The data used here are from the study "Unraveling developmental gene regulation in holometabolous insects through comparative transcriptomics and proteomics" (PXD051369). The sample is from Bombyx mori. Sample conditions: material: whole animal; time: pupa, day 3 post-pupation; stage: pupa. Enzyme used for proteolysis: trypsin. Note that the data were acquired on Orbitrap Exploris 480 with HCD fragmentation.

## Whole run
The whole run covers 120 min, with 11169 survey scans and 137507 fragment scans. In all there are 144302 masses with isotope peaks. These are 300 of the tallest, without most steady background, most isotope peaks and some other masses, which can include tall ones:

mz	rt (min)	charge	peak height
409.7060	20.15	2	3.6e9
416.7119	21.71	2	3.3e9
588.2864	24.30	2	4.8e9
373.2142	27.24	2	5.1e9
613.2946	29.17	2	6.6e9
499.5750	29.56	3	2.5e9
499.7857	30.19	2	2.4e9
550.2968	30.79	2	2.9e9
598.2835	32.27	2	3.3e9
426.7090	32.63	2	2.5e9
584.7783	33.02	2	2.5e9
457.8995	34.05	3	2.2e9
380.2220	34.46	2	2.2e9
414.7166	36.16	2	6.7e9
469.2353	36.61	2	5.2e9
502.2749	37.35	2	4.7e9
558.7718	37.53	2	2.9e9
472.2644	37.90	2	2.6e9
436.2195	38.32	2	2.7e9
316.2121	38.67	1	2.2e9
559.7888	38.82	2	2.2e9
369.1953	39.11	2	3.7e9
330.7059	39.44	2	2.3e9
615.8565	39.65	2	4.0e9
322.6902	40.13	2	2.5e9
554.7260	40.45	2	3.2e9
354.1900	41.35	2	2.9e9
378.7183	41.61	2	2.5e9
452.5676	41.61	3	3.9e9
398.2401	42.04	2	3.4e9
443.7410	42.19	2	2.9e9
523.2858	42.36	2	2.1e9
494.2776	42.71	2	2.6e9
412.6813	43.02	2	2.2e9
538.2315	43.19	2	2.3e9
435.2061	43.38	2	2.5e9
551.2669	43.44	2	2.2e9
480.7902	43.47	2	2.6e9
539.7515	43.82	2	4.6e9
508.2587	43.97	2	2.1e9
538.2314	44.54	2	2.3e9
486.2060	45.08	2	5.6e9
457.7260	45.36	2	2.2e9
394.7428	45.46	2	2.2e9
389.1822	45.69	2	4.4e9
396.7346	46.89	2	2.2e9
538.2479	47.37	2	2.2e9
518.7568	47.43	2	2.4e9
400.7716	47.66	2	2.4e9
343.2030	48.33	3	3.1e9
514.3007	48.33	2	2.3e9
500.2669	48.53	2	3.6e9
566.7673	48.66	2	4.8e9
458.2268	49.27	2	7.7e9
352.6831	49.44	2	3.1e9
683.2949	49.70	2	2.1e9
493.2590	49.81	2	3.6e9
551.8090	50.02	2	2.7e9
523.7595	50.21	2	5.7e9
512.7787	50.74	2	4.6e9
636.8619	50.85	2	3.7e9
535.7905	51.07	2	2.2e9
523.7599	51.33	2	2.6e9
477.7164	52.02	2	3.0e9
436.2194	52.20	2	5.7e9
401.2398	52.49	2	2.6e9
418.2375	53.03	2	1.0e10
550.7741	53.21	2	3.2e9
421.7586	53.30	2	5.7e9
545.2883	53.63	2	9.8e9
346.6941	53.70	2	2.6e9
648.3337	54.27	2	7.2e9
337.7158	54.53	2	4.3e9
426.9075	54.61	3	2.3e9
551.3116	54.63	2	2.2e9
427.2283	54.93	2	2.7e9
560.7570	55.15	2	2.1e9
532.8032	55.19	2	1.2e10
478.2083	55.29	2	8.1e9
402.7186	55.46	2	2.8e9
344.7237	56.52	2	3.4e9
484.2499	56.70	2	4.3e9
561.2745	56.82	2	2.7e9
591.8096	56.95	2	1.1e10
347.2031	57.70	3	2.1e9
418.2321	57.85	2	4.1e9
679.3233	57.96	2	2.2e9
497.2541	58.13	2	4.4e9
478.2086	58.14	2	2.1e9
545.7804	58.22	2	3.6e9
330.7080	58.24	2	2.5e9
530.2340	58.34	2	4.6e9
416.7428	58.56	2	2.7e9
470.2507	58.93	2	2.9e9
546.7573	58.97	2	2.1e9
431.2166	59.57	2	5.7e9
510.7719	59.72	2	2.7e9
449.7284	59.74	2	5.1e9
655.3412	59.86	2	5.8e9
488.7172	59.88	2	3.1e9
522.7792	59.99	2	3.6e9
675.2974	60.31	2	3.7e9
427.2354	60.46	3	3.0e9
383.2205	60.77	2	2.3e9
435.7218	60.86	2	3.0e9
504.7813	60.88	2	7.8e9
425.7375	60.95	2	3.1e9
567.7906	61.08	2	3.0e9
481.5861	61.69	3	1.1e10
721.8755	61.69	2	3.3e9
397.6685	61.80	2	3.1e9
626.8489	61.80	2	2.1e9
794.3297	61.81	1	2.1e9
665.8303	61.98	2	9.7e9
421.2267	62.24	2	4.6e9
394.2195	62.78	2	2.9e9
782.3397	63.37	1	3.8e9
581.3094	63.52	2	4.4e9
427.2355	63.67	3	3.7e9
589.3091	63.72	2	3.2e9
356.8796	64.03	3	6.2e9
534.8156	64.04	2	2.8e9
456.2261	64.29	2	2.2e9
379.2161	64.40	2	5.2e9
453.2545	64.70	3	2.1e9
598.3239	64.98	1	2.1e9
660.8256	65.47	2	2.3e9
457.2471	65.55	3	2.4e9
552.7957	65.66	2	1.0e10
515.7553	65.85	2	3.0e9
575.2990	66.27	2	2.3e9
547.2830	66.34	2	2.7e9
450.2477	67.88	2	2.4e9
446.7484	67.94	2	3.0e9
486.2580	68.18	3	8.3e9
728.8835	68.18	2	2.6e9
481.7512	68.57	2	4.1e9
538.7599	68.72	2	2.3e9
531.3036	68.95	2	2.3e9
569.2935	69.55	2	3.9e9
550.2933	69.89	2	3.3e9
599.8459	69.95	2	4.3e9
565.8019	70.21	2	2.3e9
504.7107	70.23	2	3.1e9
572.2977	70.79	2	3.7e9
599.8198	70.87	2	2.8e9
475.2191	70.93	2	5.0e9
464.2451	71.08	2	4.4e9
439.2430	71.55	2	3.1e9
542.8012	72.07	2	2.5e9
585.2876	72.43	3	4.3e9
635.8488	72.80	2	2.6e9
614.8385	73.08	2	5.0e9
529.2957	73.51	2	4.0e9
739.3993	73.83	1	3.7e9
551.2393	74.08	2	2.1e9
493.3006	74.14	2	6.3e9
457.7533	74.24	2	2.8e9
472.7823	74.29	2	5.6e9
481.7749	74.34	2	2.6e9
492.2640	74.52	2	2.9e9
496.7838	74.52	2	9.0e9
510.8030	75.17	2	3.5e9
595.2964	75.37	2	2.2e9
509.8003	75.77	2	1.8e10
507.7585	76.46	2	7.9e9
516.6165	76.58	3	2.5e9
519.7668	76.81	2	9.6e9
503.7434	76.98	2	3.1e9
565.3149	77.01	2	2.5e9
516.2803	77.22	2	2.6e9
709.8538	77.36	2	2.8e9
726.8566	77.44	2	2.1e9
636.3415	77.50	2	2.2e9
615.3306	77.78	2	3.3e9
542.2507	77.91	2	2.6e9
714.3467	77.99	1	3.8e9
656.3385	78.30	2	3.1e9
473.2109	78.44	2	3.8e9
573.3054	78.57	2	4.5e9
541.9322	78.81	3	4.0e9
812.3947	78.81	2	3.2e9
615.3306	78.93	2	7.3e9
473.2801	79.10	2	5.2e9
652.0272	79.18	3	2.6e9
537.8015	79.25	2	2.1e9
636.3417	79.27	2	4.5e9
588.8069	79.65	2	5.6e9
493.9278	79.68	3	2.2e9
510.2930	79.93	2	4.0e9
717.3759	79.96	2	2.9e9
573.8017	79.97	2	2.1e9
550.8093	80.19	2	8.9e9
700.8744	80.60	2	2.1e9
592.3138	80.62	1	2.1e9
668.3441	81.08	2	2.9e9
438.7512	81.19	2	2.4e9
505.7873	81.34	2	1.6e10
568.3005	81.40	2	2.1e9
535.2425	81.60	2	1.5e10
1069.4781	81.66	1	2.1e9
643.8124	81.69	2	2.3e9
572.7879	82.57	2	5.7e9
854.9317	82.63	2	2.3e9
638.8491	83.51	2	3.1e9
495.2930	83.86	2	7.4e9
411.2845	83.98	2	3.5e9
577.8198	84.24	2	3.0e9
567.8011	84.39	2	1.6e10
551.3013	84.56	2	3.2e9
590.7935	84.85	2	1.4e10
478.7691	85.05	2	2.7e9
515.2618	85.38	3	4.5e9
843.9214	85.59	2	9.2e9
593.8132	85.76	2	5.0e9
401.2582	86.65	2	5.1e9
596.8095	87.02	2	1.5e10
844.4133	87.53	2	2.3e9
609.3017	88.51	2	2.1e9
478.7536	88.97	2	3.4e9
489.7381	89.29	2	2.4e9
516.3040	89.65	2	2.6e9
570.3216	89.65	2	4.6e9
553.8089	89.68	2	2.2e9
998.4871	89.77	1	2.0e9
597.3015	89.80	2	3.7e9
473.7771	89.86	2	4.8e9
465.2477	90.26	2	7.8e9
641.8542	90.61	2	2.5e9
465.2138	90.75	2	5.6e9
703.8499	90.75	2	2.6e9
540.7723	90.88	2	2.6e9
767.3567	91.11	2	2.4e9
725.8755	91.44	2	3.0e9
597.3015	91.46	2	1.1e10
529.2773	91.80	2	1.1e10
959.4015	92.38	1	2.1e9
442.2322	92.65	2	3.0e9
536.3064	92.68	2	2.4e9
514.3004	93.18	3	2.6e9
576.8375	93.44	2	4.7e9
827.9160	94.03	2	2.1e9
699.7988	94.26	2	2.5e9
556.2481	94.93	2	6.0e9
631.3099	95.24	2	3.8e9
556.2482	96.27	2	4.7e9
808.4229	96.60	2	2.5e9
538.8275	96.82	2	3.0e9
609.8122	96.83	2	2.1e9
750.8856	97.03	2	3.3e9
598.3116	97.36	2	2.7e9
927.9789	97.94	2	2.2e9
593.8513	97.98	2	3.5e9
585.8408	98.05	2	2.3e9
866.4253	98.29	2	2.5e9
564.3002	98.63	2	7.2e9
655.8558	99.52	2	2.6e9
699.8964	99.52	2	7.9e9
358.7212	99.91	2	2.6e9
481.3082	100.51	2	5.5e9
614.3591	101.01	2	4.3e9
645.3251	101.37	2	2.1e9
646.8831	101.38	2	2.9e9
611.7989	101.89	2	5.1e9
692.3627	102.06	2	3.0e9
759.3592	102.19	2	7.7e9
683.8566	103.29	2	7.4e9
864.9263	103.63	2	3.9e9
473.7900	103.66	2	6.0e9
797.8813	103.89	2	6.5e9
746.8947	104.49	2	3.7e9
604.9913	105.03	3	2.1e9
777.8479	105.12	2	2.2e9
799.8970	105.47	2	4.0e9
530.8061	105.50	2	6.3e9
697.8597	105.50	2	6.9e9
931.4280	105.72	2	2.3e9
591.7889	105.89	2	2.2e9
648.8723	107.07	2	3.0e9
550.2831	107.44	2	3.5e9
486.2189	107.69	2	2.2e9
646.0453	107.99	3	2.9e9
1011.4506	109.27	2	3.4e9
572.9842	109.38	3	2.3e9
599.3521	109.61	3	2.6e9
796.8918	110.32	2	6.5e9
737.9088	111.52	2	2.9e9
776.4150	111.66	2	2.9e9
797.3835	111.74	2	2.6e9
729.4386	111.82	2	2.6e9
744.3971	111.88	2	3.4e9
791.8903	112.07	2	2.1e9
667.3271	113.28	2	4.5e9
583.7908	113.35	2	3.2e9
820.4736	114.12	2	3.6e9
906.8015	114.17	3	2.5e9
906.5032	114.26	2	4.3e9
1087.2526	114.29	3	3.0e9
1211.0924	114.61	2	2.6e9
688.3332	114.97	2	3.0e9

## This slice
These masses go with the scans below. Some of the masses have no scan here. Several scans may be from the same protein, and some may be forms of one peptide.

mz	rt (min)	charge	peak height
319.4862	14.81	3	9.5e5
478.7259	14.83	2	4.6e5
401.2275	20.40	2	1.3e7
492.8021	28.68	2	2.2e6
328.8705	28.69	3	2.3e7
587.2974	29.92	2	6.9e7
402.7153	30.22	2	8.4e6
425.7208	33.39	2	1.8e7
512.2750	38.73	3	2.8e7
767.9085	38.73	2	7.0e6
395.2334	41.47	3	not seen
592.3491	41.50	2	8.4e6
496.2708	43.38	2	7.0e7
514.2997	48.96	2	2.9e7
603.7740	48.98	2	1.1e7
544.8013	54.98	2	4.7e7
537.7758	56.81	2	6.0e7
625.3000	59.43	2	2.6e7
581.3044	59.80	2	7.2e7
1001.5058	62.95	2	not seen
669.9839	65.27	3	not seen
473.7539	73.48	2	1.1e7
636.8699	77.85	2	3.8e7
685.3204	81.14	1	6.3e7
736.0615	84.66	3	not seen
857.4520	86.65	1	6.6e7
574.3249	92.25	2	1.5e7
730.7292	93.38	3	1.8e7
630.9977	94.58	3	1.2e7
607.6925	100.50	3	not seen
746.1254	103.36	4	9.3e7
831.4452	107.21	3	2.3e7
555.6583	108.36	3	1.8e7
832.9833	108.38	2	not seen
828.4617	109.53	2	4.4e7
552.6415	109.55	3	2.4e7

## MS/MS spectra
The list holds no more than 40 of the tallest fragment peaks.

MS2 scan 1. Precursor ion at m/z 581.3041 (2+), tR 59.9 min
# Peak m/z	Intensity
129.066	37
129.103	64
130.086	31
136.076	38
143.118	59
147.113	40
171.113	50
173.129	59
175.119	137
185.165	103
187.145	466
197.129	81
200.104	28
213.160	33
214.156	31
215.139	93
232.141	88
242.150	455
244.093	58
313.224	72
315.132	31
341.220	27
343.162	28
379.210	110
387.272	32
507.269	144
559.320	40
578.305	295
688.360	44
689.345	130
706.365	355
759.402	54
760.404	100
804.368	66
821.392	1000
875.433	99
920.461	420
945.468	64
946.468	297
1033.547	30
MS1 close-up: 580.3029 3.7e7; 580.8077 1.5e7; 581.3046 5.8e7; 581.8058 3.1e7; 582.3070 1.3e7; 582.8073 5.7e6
Candidate: AGLVDQAQFGR, 0.99
Protein: Talin-1 (A0A8R2M506)
Labelled peaks:
- y1 +R, 175.119
- y2 +G, 232.141
- y3 +F, 379.210
- y4 +Q, 507.269
- y5 +A, 578.305
- y6 +Q, 706.365
- y7 +D, 821.392
- y8 +V, 920.461
- y9 +L, 1033.547
- b2 +AG, 129.066
- b3 +L, 242.150
- b4 +V, 341.220
- y6-NH3, 689.345
- y7-NH3, 804.368
- a3, 214.156
- a4, 313.224
- internal-GL-CO, 143.118
- internal-GL, 171.113
- internal-LV-CO, 185.165
- internal-QA, 200.104
- internal-LV, 213.160
- internal-DQ, 244.093
- internal-DQA, 315.132
- internal-VDQ, 343.162

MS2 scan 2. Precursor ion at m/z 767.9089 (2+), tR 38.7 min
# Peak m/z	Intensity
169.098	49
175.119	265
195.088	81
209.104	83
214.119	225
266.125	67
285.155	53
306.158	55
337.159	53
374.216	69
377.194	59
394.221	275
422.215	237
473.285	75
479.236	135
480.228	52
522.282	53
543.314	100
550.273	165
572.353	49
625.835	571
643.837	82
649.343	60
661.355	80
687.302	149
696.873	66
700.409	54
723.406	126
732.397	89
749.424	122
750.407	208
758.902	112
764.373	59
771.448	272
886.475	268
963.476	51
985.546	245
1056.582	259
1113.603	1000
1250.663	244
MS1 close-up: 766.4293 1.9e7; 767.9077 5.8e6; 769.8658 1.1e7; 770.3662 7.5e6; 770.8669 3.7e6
Candidate: AAAAHGAVDAQVVQAR, 0.99
Protein: Talin-1 (A0A8R2M506)
Labelled peaks:
- y1 +R, 175.119
- y3 +QA, 374.216
- y4 +V, 473.285
- y5 +V, 572.353
- y6 +Q, 700.409
- y7 +A, 771.448
- y8 +D, 886.475
- y9 +V, 985.546
- y10 +A, 1056.582
- y11 +G, 1113.603
- y12 +H, 1250.663
- y12++, 625.835
- y13++ +A, 661.355
- y14++ +A, 696.873
- y15++ +A, 732.397
- b3 +AAA, 214.119
- b4 +A, 285.155
- b5 +H, 422.215
- b6 +G, 479.236
- b7 +A, 550.273
- b8 +V, 649.343
- b9 +D, 764.373
- a5, 394.221
- a7, 522.282
- parent-H2O++, 758.902
- internal-HG, 195.088
- internal-AH, 209.104
- internal-AHG, 266.125

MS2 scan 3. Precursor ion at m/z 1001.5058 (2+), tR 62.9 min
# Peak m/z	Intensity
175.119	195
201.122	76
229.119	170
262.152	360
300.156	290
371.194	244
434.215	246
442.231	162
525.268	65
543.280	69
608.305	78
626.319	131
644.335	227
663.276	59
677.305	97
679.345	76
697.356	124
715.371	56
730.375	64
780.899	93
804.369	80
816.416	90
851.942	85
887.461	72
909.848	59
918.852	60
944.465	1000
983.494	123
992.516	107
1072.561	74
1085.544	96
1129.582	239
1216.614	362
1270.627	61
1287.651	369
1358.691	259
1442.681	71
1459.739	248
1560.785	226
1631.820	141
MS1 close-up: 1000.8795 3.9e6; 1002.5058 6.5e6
Candidate: DLAAATTAASGKPGLGADMQR, 0.99
Protein: Talin-1 (A0A8R2M506)
Labelled peaks:
- y1 +R, 175.119
- y3 +MQ, 434.215
- y6 +GAD, 677.305
- y9 +PGL, 944.465
- y10 +K, 1072.561
- y11 +G, 1129.582
- y12 +S, 1216.614
- y13 +A, 1287.651
- y14 +A, 1358.691
- y15 +T, 1459.739
- y15++, 730.375
- y16 +T, 1560.785
- y16++, 780.899
- y17 +A, 1631.820
- y17++, 816.416
- y18++ +A, 851.942
- y19++ +A, 887.461
- b2 +DL, 229.119
- b3 +A, 300.156
- b4 +A, 371.194
- b5 +A, 442.231
- b6 +T, 543.280
- b8 +TA, 715.371
- y13-NH3, 1270.627
- b6-H2O, 525.268
- b7-H2O, 626.319
- b8-H2O, 697.356
- a2, 201.122

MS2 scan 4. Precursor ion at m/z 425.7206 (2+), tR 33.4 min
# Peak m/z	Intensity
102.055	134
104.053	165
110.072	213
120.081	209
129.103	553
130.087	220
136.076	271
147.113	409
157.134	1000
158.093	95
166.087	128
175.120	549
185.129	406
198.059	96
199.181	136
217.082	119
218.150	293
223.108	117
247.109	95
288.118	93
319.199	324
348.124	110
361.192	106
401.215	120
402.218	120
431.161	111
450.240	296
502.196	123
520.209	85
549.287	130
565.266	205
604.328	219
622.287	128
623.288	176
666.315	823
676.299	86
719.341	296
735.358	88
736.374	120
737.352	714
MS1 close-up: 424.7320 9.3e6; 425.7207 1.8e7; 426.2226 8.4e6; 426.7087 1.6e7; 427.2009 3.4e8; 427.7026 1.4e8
Candidate: LATDMTAK, 0.99
Protein: Talin-1 (A0A8R2M506)
Labelled peaks:
- y1 +K, 147.113
- y2 +A, 218.150
- y3 +T, 319.199
- y4 +M, 450.240
- y5 +D, 565.266
- y6 +T, 666.315
- y7 +A, 737.352
- b2 +LA, 185.129
- y1-H2O, 129.103
- y1-NH3, 130.087
- y7-H2O, 719.341
- a2, 157.134
- internal-TD, 217.082
- internal-ATD, 288.118
- internal-TDM, 348.124
- Imm-M, 104.053

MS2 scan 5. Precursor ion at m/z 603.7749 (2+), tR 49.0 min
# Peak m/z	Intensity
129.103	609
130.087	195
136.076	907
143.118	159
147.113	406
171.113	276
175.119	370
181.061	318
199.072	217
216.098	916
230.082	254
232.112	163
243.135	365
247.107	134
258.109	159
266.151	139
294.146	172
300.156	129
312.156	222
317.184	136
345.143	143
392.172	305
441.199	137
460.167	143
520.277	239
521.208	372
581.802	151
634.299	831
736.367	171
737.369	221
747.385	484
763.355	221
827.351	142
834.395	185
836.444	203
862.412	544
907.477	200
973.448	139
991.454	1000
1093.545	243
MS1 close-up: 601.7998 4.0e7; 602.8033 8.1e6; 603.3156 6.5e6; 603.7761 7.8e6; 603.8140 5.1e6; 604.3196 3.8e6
Candidate: SQEDILEC[Carbamidomethyl]GR, 0.99
Protein: Talin-1 (A0A8R2M506)
Labelled peaks:
- y1 +R, 175.119
- y3 +C[Carbamidomethyl]G, 392.172
- y5 +LE, 634.299
- y6 +I, 747.385
- y7 +D, 862.412
- y8 +E, 991.454
- b2 +SQ, 216.098
- b3 +E, 345.143
- b4 +D, 460.167
- y8-H2O, 973.448
- b2-NH3, 199.072
- internal-LE, 243.135
- internal-QE, 258.109

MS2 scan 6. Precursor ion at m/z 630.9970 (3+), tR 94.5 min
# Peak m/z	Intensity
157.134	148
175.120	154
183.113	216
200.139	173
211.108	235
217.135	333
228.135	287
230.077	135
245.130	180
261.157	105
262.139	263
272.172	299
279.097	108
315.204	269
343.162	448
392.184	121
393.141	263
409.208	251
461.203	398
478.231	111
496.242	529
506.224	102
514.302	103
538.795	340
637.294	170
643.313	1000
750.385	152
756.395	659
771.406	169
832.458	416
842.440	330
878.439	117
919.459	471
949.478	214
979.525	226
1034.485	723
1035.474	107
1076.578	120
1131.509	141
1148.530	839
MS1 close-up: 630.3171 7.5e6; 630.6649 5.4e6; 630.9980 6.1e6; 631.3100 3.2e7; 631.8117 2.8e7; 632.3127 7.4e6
Candidate: ELDHAAIQAVAQELEPR selected as M+1, 0.90
Protein: Talin-1 (A0A8R2M506)
Labelled peaks:
- y1 +R, 175.120
- y2 +P, 272.172
- y4 +LE, 514.302
- y6 +QE, 771.406
- y7 +A, 842.440
- b6, 637.294
- b7 +I, 750.385
- b8 +Q, 878.439
- b9 +A, 949.478

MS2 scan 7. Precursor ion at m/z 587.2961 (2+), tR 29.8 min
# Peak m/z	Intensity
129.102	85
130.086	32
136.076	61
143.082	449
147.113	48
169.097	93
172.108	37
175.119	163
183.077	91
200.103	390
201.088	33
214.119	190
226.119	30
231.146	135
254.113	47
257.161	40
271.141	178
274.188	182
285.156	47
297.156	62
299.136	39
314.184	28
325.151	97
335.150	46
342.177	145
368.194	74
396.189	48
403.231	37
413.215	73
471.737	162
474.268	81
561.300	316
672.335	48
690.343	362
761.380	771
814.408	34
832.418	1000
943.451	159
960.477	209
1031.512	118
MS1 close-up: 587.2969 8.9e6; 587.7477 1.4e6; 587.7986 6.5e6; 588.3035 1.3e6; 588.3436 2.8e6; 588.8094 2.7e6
Candidate: AAAQAAESAEVR, 0.99
Protein: Talin-1 (A0A8R2M506)
Labelled peaks:
- y1 +R, 175.119
- y2 +V, 274.188
- y3 +E, 403.231
- y4 +A, 474.268
- y5 +S, 561.300
- y6 +E, 690.343
- y7 +A, 761.380
- y8 +A, 832.418
- y9 +Q, 960.477
- y10 +A, 1031.512
- b2 +AA, 143.082
- b3 +A, 214.119
- b4 +Q, 342.177
- b5 +A, 413.215
- y2-NH3, 257.161
- y6-H2O, 672.335
- y8-H2O, 814.408
- y9-NH3, 943.451
- y9-H2O++, 471.737
- b4-NH3, 325.151
- b5-NH3, 396.189
- a4, 314.184
- internal-AQ-CO, 172.108
- internal-AE-H2O, 183.077
- internal-AQ, 200.103
- internal-AE, 201.088
- internal-AAQ, 271.141

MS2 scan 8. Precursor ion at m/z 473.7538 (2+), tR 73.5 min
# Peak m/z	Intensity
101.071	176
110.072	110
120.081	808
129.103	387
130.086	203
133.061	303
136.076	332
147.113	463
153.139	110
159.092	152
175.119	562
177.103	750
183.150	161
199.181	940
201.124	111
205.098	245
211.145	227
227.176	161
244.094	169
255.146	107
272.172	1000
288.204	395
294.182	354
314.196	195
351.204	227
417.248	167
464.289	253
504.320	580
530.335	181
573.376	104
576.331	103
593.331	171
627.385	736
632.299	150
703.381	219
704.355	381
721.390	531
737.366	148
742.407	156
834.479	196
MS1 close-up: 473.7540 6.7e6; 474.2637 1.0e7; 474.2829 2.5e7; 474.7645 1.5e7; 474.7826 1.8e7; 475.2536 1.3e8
Candidate: GFDPLIER, 0.99
Protein: Talin-1 (A0A8R2M506)
Labelled peaks:
- y1 +R, 175.119
- y3 +IE, 417.248
- y4 +L, 530.335
- y5 +P, 627.385
- y5++, 314.196
- y6 +D, 742.407
- b2 +GF, 205.098
- a2, 177.103
- Imm-F, 120.081

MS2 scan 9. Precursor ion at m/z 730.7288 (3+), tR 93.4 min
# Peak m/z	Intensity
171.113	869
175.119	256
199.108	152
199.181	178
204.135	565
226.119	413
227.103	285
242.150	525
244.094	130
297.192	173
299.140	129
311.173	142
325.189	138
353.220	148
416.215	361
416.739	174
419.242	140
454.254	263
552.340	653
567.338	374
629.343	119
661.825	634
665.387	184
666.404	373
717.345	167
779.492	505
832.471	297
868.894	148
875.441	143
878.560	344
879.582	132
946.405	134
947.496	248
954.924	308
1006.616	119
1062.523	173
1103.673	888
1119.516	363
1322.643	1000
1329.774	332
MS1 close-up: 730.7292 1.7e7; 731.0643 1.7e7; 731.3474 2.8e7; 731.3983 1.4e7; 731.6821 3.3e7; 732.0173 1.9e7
Candidate: LGAMSLGSGSPEPQVLVLHAAR, 0.99
Protein: Talin-1 (A0A8R2M506)
Labelled peaks:
- y1 +R, 175.119
- y4 +HAA, 454.254
- y5 +L, 567.338
- y6 +V, 666.404
- y7 +L, 779.492
- y8 +V, 878.560
- y9 +Q, 1006.616
- y10 +P, 1103.673
- y10++, 552.340
- y12 +PE, 1329.774
- y12++, 665.387
- b2 +LG, 171.113
- b3 +A, 242.150
- internal-PE-CO, 199.108
- internal-PQ, 226.119
- internal-PE, 227.103
- internal-PQV, 325.189

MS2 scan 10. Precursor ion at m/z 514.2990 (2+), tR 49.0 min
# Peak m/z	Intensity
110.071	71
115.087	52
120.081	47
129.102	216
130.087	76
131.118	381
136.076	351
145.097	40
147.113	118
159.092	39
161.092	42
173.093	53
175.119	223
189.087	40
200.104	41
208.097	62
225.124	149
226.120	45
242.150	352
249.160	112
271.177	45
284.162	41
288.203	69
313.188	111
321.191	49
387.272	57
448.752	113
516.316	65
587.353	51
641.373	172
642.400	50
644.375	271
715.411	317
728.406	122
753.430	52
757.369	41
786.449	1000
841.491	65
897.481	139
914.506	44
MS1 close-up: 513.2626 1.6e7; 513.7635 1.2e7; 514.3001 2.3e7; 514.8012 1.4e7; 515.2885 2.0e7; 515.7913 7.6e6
Candidate: LQAAGAEVIR, 0.99
Protein: Talin-1 (A0A8R2M506)
Labelled peaks:
- y1 +R, 175.119
- y2 +I, 288.203
- y3 +V, 387.272
- y4 +E, 516.316
- y5 +A, 587.353
- y6 +G, 644.375
- y7 +A, 715.411
- y8 +A, 786.449
- y9 +Q, 914.506
- b2 +LQ, 242.150
- b3 +A, 313.188
- y2-NH3, 271.177
- y9-NH3, 897.481
- y9-H2O++, 448.752
- b2-NH3, 225.124
- internal-QA, 200.104

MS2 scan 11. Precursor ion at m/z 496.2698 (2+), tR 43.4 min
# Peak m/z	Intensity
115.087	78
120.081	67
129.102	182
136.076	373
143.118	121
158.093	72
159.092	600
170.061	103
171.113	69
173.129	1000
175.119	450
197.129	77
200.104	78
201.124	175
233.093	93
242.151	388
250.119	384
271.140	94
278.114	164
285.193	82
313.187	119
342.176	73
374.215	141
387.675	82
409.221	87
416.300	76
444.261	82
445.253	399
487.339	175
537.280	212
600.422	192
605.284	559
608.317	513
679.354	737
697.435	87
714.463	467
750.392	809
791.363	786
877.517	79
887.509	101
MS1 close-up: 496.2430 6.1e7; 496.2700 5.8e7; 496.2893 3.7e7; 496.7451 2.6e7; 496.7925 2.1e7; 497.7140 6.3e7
Candidate: AGLAAAQAYR, 0.99
Protein: Talin-1 (A0A8R2M506)
Labelled peaks:
- y1 +R, 175.119
- y3 +AY, 409.221
- y4 +Q, 537.280
- y5 +A, 608.317
- y6 +A, 679.354
- y7 +A, 750.392
- b3 +AGL, 242.151
- b4 +A, 313.187
- y1-NH3, 158.093
- a4, 285.193
- internal-AAQ, 271.140
- internal-AAAQ, 342.176
- Imm-Y, 136.076
Likely interfering peptide: TVWC[Carbamidomethyl]AGAAR (2+, m/z 496.25): b2 201.124, y4 374.215, y5 445.253, y6 605.284, y7 791.363

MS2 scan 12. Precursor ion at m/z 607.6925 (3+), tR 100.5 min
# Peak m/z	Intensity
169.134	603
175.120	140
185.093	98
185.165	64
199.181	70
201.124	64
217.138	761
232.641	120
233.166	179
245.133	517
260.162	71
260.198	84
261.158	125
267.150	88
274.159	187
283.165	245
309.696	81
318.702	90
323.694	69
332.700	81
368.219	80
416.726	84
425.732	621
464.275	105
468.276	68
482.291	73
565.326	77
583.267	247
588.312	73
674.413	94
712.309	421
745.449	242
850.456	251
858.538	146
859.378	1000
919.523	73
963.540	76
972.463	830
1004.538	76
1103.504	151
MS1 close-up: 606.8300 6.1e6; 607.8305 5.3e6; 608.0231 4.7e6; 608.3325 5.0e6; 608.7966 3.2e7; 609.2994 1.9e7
Candidate: RVAHTVADIIATAELLK, 0.99
Protein: Talin-1 (A0A8R2M506)
Labelled peaks:
- y2 +LK, 260.198
- y6, 674.413
- y7 +A, 745.449
- y8 +I, 858.538
- b4, 464.275
- b4++, 232.641
- b5 +T, 565.326
- b5++, 283.165
- b6++ +V, 332.700
- b7++ +A, 368.219
- b8 +D, 850.456
- b8++, 425.732
- b9 +I, 963.540
- b5-H2O++, 274.159
- b6-H2O++, 323.694
- b8-H2O++, 416.726

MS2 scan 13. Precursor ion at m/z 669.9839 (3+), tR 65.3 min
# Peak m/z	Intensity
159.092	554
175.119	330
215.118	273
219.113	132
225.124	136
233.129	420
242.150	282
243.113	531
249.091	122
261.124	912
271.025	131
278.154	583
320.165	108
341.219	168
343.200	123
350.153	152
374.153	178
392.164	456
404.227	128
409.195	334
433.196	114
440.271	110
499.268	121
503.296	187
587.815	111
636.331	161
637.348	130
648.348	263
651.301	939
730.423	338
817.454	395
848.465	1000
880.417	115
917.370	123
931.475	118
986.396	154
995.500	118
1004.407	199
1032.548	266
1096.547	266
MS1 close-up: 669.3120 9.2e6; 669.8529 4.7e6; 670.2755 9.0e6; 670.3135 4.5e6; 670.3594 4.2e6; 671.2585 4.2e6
Candidate: RPAMSSDDGSWSGGLVSAAR selected as M+1, 0.90
Protein: Talin-1 (A0A8R2M506)
Labelled peaks:
- y1 +R, 175.119
- y4 +SAA, 404.227
- y5 +V, 503.296
- y8 +GGL, 730.423
- y9 +S, 817.454
- b9, 917.370
- b10 +S, 1004.407
- b10-H2O, 986.396
- Imm-W, 159.092

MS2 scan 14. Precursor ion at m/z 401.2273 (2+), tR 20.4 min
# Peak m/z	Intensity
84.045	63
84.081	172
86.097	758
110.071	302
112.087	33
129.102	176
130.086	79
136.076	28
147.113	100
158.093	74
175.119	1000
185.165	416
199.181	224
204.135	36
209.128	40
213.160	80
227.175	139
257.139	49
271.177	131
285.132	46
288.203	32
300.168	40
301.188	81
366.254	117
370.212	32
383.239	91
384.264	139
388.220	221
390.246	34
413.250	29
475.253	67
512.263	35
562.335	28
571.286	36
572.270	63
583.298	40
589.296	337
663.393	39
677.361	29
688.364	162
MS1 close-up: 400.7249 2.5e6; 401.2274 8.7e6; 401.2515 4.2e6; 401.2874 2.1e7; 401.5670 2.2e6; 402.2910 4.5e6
Candidate: IVNSPSGK, 0.90
Labelled peaks:
- y1 +K, 147.113
- y2 +G, 204.135
- y4 +PS, 388.220
- y5 +S, 475.253
- y6 +N, 589.296
- y7 +V, 688.364
- b2 +IV, 213.160
- y1-H2O, 129.102
- y1-NH3, 130.086
- y4-H2O, 370.212
- y6-H2O, 571.286
- y6-NH3, 572.270
- a2, 185.165
- Imm-K-NH3, 84.081
- Imm-L/I, 86.097

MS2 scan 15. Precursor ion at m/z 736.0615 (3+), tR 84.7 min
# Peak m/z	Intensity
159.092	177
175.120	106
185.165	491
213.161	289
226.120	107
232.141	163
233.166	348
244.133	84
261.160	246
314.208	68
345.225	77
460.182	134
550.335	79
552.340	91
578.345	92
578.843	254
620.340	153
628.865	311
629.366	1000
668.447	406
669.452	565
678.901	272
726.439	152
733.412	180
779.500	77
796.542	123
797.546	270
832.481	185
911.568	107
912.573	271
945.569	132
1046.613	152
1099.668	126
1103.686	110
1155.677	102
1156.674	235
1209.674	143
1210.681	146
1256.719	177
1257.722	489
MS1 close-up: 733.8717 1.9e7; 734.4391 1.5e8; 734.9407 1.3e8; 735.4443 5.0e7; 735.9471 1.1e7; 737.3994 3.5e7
Compared with scan 9, this peptide measures about 16.00 Da heavier. Recurring here: that scan's y1, y7, y10 and y10++.
Candidate: LGAM[Oxidation]SLGSGSPEPQVLVLHAAR, 0.60
Protein: Talin-1 (A0A8R2M506), if the peptide is right
Labelled peaks:
- y1 +R, 175.120
- y7, 779.500
- y10 +PQV, 1103.686
- y10++, 552.340

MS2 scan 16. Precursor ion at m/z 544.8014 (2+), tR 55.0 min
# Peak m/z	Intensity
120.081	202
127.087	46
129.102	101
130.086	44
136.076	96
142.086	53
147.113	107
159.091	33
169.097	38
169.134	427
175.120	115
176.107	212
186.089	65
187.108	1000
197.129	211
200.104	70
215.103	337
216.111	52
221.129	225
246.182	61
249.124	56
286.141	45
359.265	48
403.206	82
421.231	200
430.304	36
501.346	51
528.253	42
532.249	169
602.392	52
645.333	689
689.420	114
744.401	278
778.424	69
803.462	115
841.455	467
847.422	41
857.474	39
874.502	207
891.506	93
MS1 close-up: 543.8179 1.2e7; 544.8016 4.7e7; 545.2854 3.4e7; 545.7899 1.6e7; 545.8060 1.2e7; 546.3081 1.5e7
Candidate: DVANSTAALVK, 0.99
Protein: Talin-1 (A0A8R2M506)
Labelled peaks:
- y1 +K, 147.113
- y2 +V, 246.182
- y3 +L, 359.265
- y4 +A, 430.304
- y5 +A, 501.346
- y6 +T, 602.392
- y7 +S, 689.420
- y8 +N, 803.462
- y9 +A, 874.502
- b2 +DV, 215.103
- b3 +A, 286.141
- y1-H2O, 129.102
- y1-NH3, 130.086
- y9-NH3, 857.474
- a2, 187.108
Likely interfering peptide: FTPVLENNR (2+, m/z 545.29): y1 175.120, b2 249.124, y3 403.206, y4 532.249, y5 645.333, y6 744.401, y7 841.455

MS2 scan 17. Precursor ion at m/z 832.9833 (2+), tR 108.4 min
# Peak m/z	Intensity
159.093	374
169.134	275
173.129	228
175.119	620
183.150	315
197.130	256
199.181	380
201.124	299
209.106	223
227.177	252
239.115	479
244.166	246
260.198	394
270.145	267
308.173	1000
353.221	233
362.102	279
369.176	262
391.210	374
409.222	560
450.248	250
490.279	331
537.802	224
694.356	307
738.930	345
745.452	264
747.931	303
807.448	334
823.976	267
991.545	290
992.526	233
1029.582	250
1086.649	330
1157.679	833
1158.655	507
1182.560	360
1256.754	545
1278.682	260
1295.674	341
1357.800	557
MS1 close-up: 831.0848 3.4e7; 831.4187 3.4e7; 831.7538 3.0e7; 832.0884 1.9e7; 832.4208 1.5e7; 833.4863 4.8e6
Against scan 12, the neutral mass is about 156.10 Da lighter. Shared peaks include that scan's y2 and y7. Moved by the same mass: scan 12's b4 to 308.173 (b3 here), b5 to 409.222 (b4 here), b8 to 694.356 (b7 here), b9 to 807.448 (b8 here).
Candidate: VAHTVADIIATAELLK, 0.99
Protein: Talin-1 (A0A8R2M506)
Labelled peaks:
- y2 +LK, 260.198
- y7, 745.452
- y10 +DII, 1086.649
- y11 +A, 1157.679
- y12 +V, 1256.754
- y13 +T, 1357.800
- y14++ +H, 747.931
- b3 +VAH, 308.173
- b4 +T, 409.222
- b7 +VAD, 694.356
- b8 +I, 807.448
- y14-H2O++, 738.930
- b4-H2O, 391.210
- b5-H2O, 490.279
- b11-H2O++, 537.802
- parent-H2O++, 823.976
- internal-TV-CO, 173.129
- internal-II-CO, 199.181
- internal-TV, 201.124
- internal-AH, 209.106
- internal-II, 227.177
- internal-HT, 239.115

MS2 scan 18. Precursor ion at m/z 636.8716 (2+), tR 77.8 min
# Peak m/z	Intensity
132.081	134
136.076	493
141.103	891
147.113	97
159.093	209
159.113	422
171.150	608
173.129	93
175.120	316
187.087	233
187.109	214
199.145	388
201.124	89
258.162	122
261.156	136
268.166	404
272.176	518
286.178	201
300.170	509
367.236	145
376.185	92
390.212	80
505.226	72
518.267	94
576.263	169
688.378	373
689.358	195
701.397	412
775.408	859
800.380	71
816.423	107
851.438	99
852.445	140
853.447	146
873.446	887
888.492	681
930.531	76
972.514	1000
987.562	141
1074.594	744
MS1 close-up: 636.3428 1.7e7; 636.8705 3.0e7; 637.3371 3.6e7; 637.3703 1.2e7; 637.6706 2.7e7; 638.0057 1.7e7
Candidate: VVSVLSGLQAGSR, 0.90
Protein: Talin-1 (A0A8R2M506)
Labelled peaks:
- y1 +R, 175.120
- y4 +AGS, 390.212
- y5 +Q, 518.267
- y7 +GL, 688.378
- y8 +S, 775.408
- y9 +L, 888.492
- y10 +V, 987.562
- y11 +S, 1074.594
- b2 +VV, 199.145
- b3 +S, 286.178
- b3-H2O, 268.166
- b4-H2O, 367.236
- a2, 171.150
Likely interfering peptide: SVYKPILEYQLAEDGGK (3+, m/z 637.34): y1 147.113, b2 187.109, y3 261.156, y4 376.185, y5 505.226, y6 576.263, b8 930.531

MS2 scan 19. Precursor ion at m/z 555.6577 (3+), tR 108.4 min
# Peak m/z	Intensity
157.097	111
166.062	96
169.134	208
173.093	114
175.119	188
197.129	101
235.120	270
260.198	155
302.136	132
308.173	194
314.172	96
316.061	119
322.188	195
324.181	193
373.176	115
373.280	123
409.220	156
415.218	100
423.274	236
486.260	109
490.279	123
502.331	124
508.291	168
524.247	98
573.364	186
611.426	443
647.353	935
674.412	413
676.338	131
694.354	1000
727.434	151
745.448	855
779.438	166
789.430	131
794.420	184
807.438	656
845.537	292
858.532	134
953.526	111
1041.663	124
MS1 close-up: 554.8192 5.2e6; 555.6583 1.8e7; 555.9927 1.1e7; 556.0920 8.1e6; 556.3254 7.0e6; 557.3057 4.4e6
Same neutral mass as scan 17, at another charge and at about the same time. The peaks in common include scan 17's b3, b4, b7, b8, y2 and y7.
Candidate: VAHTVADIIATAELLK, 0.99
Protein: Talin-1 (A0A8R2M506)
Labelled peaks:
- y2 +LK, 260.198
- y3 +L, 373.280
- y5 +AE, 573.364
- y6 +T, 674.412
- y7 +A, 745.448
- y8 +I, 858.532
- b3 +VAH, 308.173
- b4 +T, 409.220
- b5 +V, 508.291
- b7 +AD, 694.354
- b8 +I, 807.438
- y7-H2O, 727.434
- b5-H2O, 490.279
- b7-H2O, 676.338
- b8-H2O, 789.430
- a8, 779.438
- internal-AT, 173.093
- internal-TAE, 302.136
- internal-AEL, 314.172
- internal-ATAE, 373.176
- internal-TAEL, 415.218

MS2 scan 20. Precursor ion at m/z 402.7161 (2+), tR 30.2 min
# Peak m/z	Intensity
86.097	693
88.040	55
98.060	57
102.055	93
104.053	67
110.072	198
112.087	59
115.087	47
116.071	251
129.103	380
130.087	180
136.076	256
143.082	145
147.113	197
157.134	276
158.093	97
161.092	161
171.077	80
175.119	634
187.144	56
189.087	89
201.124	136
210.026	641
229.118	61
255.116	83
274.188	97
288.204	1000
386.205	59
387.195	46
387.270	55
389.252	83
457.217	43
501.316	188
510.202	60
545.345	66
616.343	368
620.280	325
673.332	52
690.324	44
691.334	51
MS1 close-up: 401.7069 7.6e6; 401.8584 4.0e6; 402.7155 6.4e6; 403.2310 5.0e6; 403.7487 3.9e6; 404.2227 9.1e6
Candidate: STDNLVR, 0.95
Protein: Talin-1 (A0A8R2M506)
Labelled peaks:
- y1 +R, 175.119
- y2 +V, 274.188
- y3 +L, 387.270
- y4 +N, 501.316
- y5 +D, 616.343
- b2 +ST, 189.087
- y1-NH3, 158.093
- b2-H2O, 171.077
- a2, 161.092
- Imm-L/I, 86.097
- Imm-D, 88.040
- Imm-R-NH3, 112.087

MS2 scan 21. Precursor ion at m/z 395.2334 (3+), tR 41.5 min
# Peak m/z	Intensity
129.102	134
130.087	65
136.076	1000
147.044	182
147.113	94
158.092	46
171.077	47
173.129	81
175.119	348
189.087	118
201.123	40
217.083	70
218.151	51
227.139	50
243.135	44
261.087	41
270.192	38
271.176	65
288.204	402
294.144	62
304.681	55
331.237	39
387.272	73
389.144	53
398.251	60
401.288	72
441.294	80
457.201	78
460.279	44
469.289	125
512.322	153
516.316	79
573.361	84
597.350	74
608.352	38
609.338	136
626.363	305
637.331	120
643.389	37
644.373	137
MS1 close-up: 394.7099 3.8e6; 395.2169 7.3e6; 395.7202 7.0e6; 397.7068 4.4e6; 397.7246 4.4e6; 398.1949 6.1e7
Compared with scan 10, the neutral mass is about 156.09 Da heavier. Recurring here: that scan's y1, y2, y3, y4 and y6. Moved by the same mass: that scan's b2 to 398.251 (b3 here), b3 to 469.289 (b4 here).
Candidate: RLQAAGAEVIR, 0.90
Protein: Talin-1 (A0A8R2M506)
Labelled peaks:
- y1 +R, 175.119
- y2 +I, 288.204
- y3 +V, 387.272
- y4 +E, 516.316
- y6 +GA, 644.373
- b2 +RL, 270.192
- b3 +Q, 398.251
- b4 +A, 469.289
- b6 +AG, 597.350
- y1-NH3, 158.092
- y2-NH3, 271.176
- y6-H2O, 626.363
- a4, 441.294

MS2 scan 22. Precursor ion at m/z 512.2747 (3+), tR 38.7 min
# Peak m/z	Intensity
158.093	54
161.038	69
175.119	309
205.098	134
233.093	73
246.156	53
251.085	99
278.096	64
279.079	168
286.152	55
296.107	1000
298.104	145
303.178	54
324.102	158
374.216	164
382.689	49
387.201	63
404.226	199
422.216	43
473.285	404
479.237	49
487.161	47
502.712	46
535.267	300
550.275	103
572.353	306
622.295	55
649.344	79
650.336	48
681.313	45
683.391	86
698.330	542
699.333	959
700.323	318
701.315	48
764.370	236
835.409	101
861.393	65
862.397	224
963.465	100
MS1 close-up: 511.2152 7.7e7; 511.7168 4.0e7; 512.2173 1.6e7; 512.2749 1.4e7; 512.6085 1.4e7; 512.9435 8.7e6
The same neutral mass as scan 2, in a different charge state and at about the same time. Recurring here: that scan's b6, b7, b8, b9, y1, y3, y4 and y5.
Candidate: AAAAHGAVDAQVVQAR, 0.99
Protein: Talin-1 (A0A8R2M506)
Labelled peaks:
- y1 +R, 175.119
- y2 +A, 246.156
- y3 +Q, 374.216
- y4 +V, 473.285
- y5 +V, 572.353
- b5, 422.216
- b6 +G, 479.237
- b7 +A, 550.275
- b8 +V, 649.344
- b9 +D, 764.370
- b9++, 382.689
- b10 +A, 835.409
- b11 +Q, 963.465
- y1-NH3, 158.093
- y6-NH3, 683.391
Likely interfering peptide: C[Carbamidomethyl]YYMTQR (2+, m/z 511.21): y2 303.178, b2 324.102, y3 404.226, y4 535.267, y5 698.330, y6 861.393

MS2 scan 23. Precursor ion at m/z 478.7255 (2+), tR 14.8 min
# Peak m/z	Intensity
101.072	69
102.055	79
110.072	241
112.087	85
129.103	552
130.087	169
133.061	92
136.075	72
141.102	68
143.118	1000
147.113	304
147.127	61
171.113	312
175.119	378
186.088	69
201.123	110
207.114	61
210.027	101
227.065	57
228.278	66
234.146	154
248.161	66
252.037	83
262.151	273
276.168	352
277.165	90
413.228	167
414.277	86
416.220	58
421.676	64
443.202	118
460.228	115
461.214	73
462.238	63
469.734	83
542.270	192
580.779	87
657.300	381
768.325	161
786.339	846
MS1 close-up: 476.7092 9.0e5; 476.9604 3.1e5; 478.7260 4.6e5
Candidate: AVEDEHTR, 0.99
Protein: Talin-1 (A0A8R2M506)
Labelled peaks:
- y1 +R, 175.119
- y2 +T, 276.168
- y3 +H, 413.228
- y4 +E, 542.270
- y5 +D, 657.300
- y6 +E, 786.339
- b2 +AV, 171.113
- y6-H2O, 768.325
- a2, 143.118
- Imm-E, 102.055
- Imm-H, 110.072
- Imm-R-NH3, 112.087

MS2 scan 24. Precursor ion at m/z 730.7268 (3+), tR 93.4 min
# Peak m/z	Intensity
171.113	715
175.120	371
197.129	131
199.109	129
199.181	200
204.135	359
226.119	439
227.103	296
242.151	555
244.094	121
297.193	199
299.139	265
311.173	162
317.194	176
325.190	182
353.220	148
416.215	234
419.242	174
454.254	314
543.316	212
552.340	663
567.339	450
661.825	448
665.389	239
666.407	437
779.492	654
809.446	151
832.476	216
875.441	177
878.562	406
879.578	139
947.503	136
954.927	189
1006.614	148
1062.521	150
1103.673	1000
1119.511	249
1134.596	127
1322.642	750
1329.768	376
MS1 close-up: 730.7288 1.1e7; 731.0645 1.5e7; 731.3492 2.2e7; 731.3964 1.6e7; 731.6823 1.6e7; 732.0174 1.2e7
The same precursor as scan 9 and at about the same time. Recurring here: scan 9's y6, y7, y8, y9, y10, y10++, y12 and y12++.
Candidate: LGAMSLGSGSPEPQVLVLHAAR, 0.99
Protein: Talin-1 (A0A8R2M506)
Labelled peaks:
- y1 +R, 175.120
- y3 +AA, 317.194
- y4 +H, 454.254
- y5 +L, 567.339
- y6 +V, 666.407
- y7 +L, 779.492
- y8 +V, 878.562
- y9 +Q, 1006.614
- y10 +P, 1103.673
- y10++, 552.340
- y12 +PE, 1329.768
- y12++, 665.389
- y16++, 809.446
- b2 +LG, 171.113
- b3 +A, 242.151
- y6-NH3++, 325.190
- internal-PE-CO, 199.109
- internal-PQ, 226.119
- internal-PE, 227.103

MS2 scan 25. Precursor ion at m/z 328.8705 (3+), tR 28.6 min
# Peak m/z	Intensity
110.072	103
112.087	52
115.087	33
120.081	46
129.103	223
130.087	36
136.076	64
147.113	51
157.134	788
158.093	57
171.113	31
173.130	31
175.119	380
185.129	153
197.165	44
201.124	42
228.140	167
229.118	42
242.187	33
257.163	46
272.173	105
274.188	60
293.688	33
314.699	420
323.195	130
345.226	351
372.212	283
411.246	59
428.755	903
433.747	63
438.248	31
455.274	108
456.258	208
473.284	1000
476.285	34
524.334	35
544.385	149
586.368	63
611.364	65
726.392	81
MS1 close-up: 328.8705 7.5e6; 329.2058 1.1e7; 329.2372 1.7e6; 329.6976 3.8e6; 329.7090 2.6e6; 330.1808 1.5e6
Candidate: KLDSLRPR, 0.99
Protein: Talin-1 (A0A8R2M506)
Labelled peaks:
- y1 +R, 175.119
- y2 +P, 272.173
- y5++ +SLR, 314.699
- y6++ +D, 372.212
- y7++ +L, 428.755
- b2 +KL, 242.187
- y1-NH3, 158.093
- y3-NH3, 411.246
- y4-NH3, 524.334
- y5-NH3, 611.364
- y6-NH3, 726.392
- parent-NH3+++, 323.195
- Imm-R-NH3, 112.087

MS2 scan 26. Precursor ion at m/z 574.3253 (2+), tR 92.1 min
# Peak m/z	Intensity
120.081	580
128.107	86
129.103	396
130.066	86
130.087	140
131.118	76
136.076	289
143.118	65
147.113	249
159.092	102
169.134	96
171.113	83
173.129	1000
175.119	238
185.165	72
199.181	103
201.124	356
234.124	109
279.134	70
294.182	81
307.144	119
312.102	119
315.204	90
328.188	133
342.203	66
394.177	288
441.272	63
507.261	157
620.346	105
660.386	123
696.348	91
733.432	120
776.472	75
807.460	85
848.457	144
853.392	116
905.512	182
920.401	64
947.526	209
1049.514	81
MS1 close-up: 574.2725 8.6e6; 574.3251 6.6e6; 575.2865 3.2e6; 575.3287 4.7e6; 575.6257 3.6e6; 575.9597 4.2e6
Candidate: TVVDLLISC[Carbamidomethyl]K, 0.99
Protein: Talin-1 (A0A8R2M506)
Labelled peaks:
- y1 +K, 147.113
- y2 +C[Carbamidomethyl], 307.144
- y3 +S, 394.177
- y4 +I, 507.261
- y5 +L, 620.346
- y6 +L, 733.432
- y7 +D, 848.457
- y8 +V, 947.526
- b2 +TV, 201.124
- y1-H2O, 129.103
- y1-NH3, 130.087
- a2, 173.129
- internal-VDL, 328.188
- internal-DLL, 342.203
- internal-VDLL, 441.272

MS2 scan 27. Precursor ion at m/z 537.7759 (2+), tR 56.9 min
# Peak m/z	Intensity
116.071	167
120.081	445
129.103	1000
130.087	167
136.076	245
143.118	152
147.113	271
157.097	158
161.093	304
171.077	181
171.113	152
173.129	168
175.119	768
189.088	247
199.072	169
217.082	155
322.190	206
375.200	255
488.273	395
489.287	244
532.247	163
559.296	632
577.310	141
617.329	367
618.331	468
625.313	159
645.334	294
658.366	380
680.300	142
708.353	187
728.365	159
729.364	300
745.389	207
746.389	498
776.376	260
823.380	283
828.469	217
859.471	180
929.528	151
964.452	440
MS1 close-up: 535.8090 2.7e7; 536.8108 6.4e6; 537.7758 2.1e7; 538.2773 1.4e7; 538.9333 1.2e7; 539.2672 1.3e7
Candidate: ESLQELAER, 0.99
Protein: Talin-1 (A0A8R2M506)
Labelled peaks:
- y1 +R, 175.119
- y3 +AE, 375.200
- y5 +EL, 617.329
- y6 +Q, 745.389
- b2 +ES, 217.082
- y6-NH3, 728.365
- b2-H2O, 199.072
- a2, 189.088

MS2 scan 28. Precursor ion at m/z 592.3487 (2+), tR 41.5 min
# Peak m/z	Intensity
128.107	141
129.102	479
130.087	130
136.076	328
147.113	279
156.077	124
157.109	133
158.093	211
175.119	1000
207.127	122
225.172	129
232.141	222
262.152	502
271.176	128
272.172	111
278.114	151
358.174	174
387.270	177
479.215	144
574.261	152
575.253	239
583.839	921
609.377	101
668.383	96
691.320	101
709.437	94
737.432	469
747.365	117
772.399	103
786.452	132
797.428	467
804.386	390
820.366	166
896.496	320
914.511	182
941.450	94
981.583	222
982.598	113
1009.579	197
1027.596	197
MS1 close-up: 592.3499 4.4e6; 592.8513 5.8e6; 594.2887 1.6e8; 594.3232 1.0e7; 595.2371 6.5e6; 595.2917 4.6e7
Against scan 10, this peptide measures about 156.10 Da heavier. Recurring here: scan 10's y1, y3, y8 and y9.
Candidate: RLQAAGAEVIR, 0.99
Protein: Talin-1 (A0A8R2M506)
Labelled peaks:
- y1 +R, 175.119
- y3 +VI, 387.270
- y8, 786.452
- y9 +Q, 914.511
- y10 +L, 1027.596
- b7, 668.383
- b8 +E, 797.428
- b9 +V, 896.496
- b10 +I, 1009.579
- y1-H2O, 157.109
- y1-NH3, 158.093
- y2-NH3, 271.176
- b5-NH3++, 262.152
- a10, 981.583
- parent-NH3++, 583.839

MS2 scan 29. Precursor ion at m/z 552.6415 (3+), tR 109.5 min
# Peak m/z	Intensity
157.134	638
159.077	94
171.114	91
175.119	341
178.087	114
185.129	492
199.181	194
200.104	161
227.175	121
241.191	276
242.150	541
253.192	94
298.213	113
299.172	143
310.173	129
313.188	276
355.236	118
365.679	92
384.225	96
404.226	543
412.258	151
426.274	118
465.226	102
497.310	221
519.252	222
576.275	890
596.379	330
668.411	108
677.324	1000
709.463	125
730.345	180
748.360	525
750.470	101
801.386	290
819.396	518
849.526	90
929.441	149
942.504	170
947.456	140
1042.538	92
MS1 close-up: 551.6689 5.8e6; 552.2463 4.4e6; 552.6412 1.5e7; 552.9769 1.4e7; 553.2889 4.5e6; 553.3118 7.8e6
Candidate: ALLQAVLQAATGDSAAR, 0.99
Protein: Talin-1 (A0A8R2M506)
Labelled peaks:
- y1 +R, 175.119
- y4 +SAA, 404.226
- y5 +D, 519.252
- y6 +G, 576.275
- y7 +T, 677.324
- y8 +A, 748.360
- y9 +A, 819.396
- y10 +Q, 947.456
- b2 +AL, 185.129
- b3 +L, 298.213
- b4 +Q, 426.274
- b5 +A, 497.310
- b6 +V, 596.379
- b7 +L, 709.463
- y8-H2O, 730.345
- y8-H2O++, 365.679
- y9-H2O, 801.386
- y10-H2O, 929.441
- y10-H2O++, 465.226
- y11-H2O, 1042.538
- a2, 157.134
- internal-TG, 159.077
- internal-AV, 171.114
- internal-LL-CO, 199.181
- internal-QA, 200.104
- internal-LL, 227.175
- internal-LQ, 242.150
- internal-QAV, 299.172
- internal-LQA, 313.188
- internal-LLQ, 355.236
- internal-LQAA, 384.225
- internal-LQAV, 412.258

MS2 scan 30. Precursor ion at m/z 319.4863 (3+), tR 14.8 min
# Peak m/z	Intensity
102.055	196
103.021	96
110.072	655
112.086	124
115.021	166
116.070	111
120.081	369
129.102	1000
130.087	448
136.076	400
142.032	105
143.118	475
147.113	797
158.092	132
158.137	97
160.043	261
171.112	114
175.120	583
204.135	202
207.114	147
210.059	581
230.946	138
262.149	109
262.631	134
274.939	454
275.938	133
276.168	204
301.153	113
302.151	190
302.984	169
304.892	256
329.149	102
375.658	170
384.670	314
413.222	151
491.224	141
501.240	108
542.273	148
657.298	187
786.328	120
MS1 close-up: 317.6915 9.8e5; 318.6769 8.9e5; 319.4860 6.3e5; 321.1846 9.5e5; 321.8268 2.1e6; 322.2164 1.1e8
Same neutral mass as scan 23, at another charge and at about the same time. Shared peaks include scan 23's b2, y1, y2, y3, y4, y5 and y6.
Candidate: AVEDEHTR, 0.99
Protein: Talin-1 (A0A8R2M506)
Labelled peaks:
- y1 +R, 175.120
- y2 +T, 276.168
- y3 +H, 413.222
- y3++, 207.114
- y4 +E, 542.273
- y5 +D, 657.298
- y5++, 329.149
- y6 +E, 786.328
- b2 +AV, 171.112
- y1-NH3, 158.092
- y4-H2O++, 262.631
- y6-H2O++, 384.670
- a2, 143.118
- Imm-E, 102.055
- Imm-H, 110.072
- Imm-R-NH3, 112.086

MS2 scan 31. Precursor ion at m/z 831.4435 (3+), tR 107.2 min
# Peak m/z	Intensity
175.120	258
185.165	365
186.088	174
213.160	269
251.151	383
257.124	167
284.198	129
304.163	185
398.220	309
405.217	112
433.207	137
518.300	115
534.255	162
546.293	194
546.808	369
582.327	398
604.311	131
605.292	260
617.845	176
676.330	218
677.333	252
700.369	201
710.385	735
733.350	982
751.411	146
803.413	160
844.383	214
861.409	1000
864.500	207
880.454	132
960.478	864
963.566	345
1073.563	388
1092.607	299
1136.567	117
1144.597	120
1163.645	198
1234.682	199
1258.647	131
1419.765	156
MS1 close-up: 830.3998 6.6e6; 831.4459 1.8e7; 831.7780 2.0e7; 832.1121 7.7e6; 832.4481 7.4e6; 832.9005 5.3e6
Candidate: LVAAATHSLVEAANALVQGAATEER, 0.99
Protein: Talin-1 (A0A8R2M506)
Labelled peaks:
- y1 +R, 175.120
- y2 +E, 304.163
- y3 +E, 433.207
- y4 +T, 534.255
- y5 +A, 605.292
- y6 +A, 676.330
- y7 +G, 733.350
- y8 +Q, 861.409
- y9 +V, 960.478
- y10 +L, 1073.563
- y11 +A, 1144.597
- y12 +N, 1258.647
- b2 +LV, 213.160
- b3 +A, 284.198
- b8, 751.411
- b9 +L, 864.500
- b10 +V, 963.566
- b11 +E, 1092.607
- b11++, 546.808
- b12 +A, 1163.645
- b12++, 582.327
- b13 +A, 1234.682
- b13++, 617.845
- b15 +NA, 1419.765
- b15++, 710.385
- y8-NH3, 844.383
- a2, 185.165
- internal-AN, 186.088
- internal-AAN, 257.124

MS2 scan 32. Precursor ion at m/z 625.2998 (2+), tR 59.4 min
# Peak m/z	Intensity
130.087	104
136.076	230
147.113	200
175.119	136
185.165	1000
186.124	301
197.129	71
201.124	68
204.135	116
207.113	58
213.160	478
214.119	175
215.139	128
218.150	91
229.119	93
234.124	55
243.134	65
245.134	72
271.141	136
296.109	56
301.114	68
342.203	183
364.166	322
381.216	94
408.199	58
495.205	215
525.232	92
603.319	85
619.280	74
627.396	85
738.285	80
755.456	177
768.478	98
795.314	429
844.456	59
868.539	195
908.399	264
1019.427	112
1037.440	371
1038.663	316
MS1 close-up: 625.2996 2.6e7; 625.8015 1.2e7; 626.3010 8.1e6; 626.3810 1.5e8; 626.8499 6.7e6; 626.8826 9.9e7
Candidate: LVELGNEMC[Carbamidomethyl]GK, 0.99
Protein: Talin-1 (A0A8R2M506)
Labelled peaks:
- y1 +K, 147.113
- y2 +G, 204.135
- y3 +C[Carbamidomethyl], 364.166
- y4 +M, 495.205
- y7 +GNE, 795.314
- y8 +L, 908.399
- y9 +E, 1037.440
- b2 +LV, 213.160
- b3 +E, 342.203
- y1-NH3, 130.087
- y2-H2O, 186.124
- y9-H2O, 1019.427
- a2, 185.165
- internal-VE-CO, 201.124
- internal-EL-CO, 215.139
- internal-VE, 229.119
- internal-EL, 243.134
- internal-GNE, 301.114

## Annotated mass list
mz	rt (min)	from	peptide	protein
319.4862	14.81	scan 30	AVEDEHTR	Talin-1 (A0A8R2M506)
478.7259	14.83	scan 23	AVEDEHTR	Talin-1 (A0A8R2M506)
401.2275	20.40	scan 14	IVNSPSGK	-
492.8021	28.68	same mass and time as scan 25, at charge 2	KLDSLRPR	Talin-1 (A0A8R2M506)
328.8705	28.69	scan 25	KLDSLRPR	Talin-1 (A0A8R2M506)
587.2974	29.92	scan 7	AAAQAAESAEVR	Talin-1 (A0A8R2M506)
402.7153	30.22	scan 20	STDNLVR	Talin-1 (A0A8R2M506)
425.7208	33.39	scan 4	LATDMTAK	Talin-1 (A0A8R2M506)
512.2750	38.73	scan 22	AAAAHGAVDAQVVQAR	Talin-1 (A0A8R2M506)
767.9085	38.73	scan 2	AAAAHGAVDAQVVQAR	Talin-1 (A0A8R2M506)
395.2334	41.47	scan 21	RLQAAGAEVIR	Talin-1 (A0A8R2M506)
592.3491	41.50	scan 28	RLQAAGAEVIR	Talin-1 (A0A8R2M506)
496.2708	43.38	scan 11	AGLAAAQAYR	Talin-1 (A0A8R2M506)
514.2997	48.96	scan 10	LQAAGAEVIR	Talin-1 (A0A8R2M506)
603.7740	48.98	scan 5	SQEDILEC[Carbamidomethyl]GR	Talin-1 (A0A8R2M506)
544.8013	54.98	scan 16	DVANSTAALVK	Talin-1 (A0A8R2M506)
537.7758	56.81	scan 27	ESLQELAER	Talin-1 (A0A8R2M506)
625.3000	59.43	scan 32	LVELGNEMC[Carbamidomethyl]GK	Talin-1 (A0A8R2M506)
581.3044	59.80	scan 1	AGLVDQAQFGR	Talin-1 (A0A8R2M506)
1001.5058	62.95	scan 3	DLAAATTAASGKPGLGADMQR	Talin-1 (A0A8R2M506)
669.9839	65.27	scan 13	RPAMSSDDGSWSGGLVSAAR selected as M+1	Talin-1 (A0A8R2M506)
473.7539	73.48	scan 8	GFDPLIER	Talin-1 (A0A8R2M506)
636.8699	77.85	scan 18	VVSVLSGLQAGSR	Talin-1 (A0A8R2M506)
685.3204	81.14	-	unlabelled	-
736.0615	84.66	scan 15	LGAM[Oxidation]SLGSGSPEPQVLVLHAAR (uncertain)	Talin-1 (A0A8R2M506), if the peptide is right
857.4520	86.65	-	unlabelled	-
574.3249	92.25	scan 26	TVVDLLISC[Carbamidomethyl]K	Talin-1 (A0A8R2M506)
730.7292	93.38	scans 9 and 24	LGAMSLGSGSPEPQVLVLHAAR	Talin-1 (A0A8R2M506)
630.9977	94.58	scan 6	ELDHAAIQAVAQELEPR selected as M+1	Talin-1 (A0A8R2M506)
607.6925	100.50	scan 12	RVAHTVADIIATAELLK	Talin-1 (A0A8R2M506)
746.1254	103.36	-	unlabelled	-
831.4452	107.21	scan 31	LVAAATHSLVEAANALVQGAATEER	Talin-1 (A0A8R2M506)
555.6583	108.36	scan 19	VAHTVADIIATAELLK	Talin-1 (A0A8R2M506)
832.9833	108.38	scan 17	VAHTVADIIATAELLK	Talin-1 (A0A8R2M506)
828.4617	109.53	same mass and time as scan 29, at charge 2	ALLQAVLQAATGDSAAR	Talin-1 (A0A8R2M506)
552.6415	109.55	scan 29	ALLQAVLQAATGDSAAR	Talin-1 (A0A8R2M506)

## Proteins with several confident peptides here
- Scans 1, 2, 3, 4, 5, 6, 7, 8, 9, 10, 11, 12, 13, 16, 17, 18, 19, 20, 21, 22, 23, 24, 25, 26, 27, 28, 29, 30, 31 and 32: 25 peptides of Talin-1 (A0A8R2M506). These scans cover residues 1470-1480, 1542-1552, 1606-1615, 1685-1701, 1799-1823, 1882-1889, 1897-1907, 1975-1987, 2079-2100, 2108-2128, 2491-2498, 2722-2729, 2799-2820, 2826-2852, 2861-2877, 2908-2915, 2966-3010 and 3042-3059 of its 3601 residues. Scan 15 may belong here too.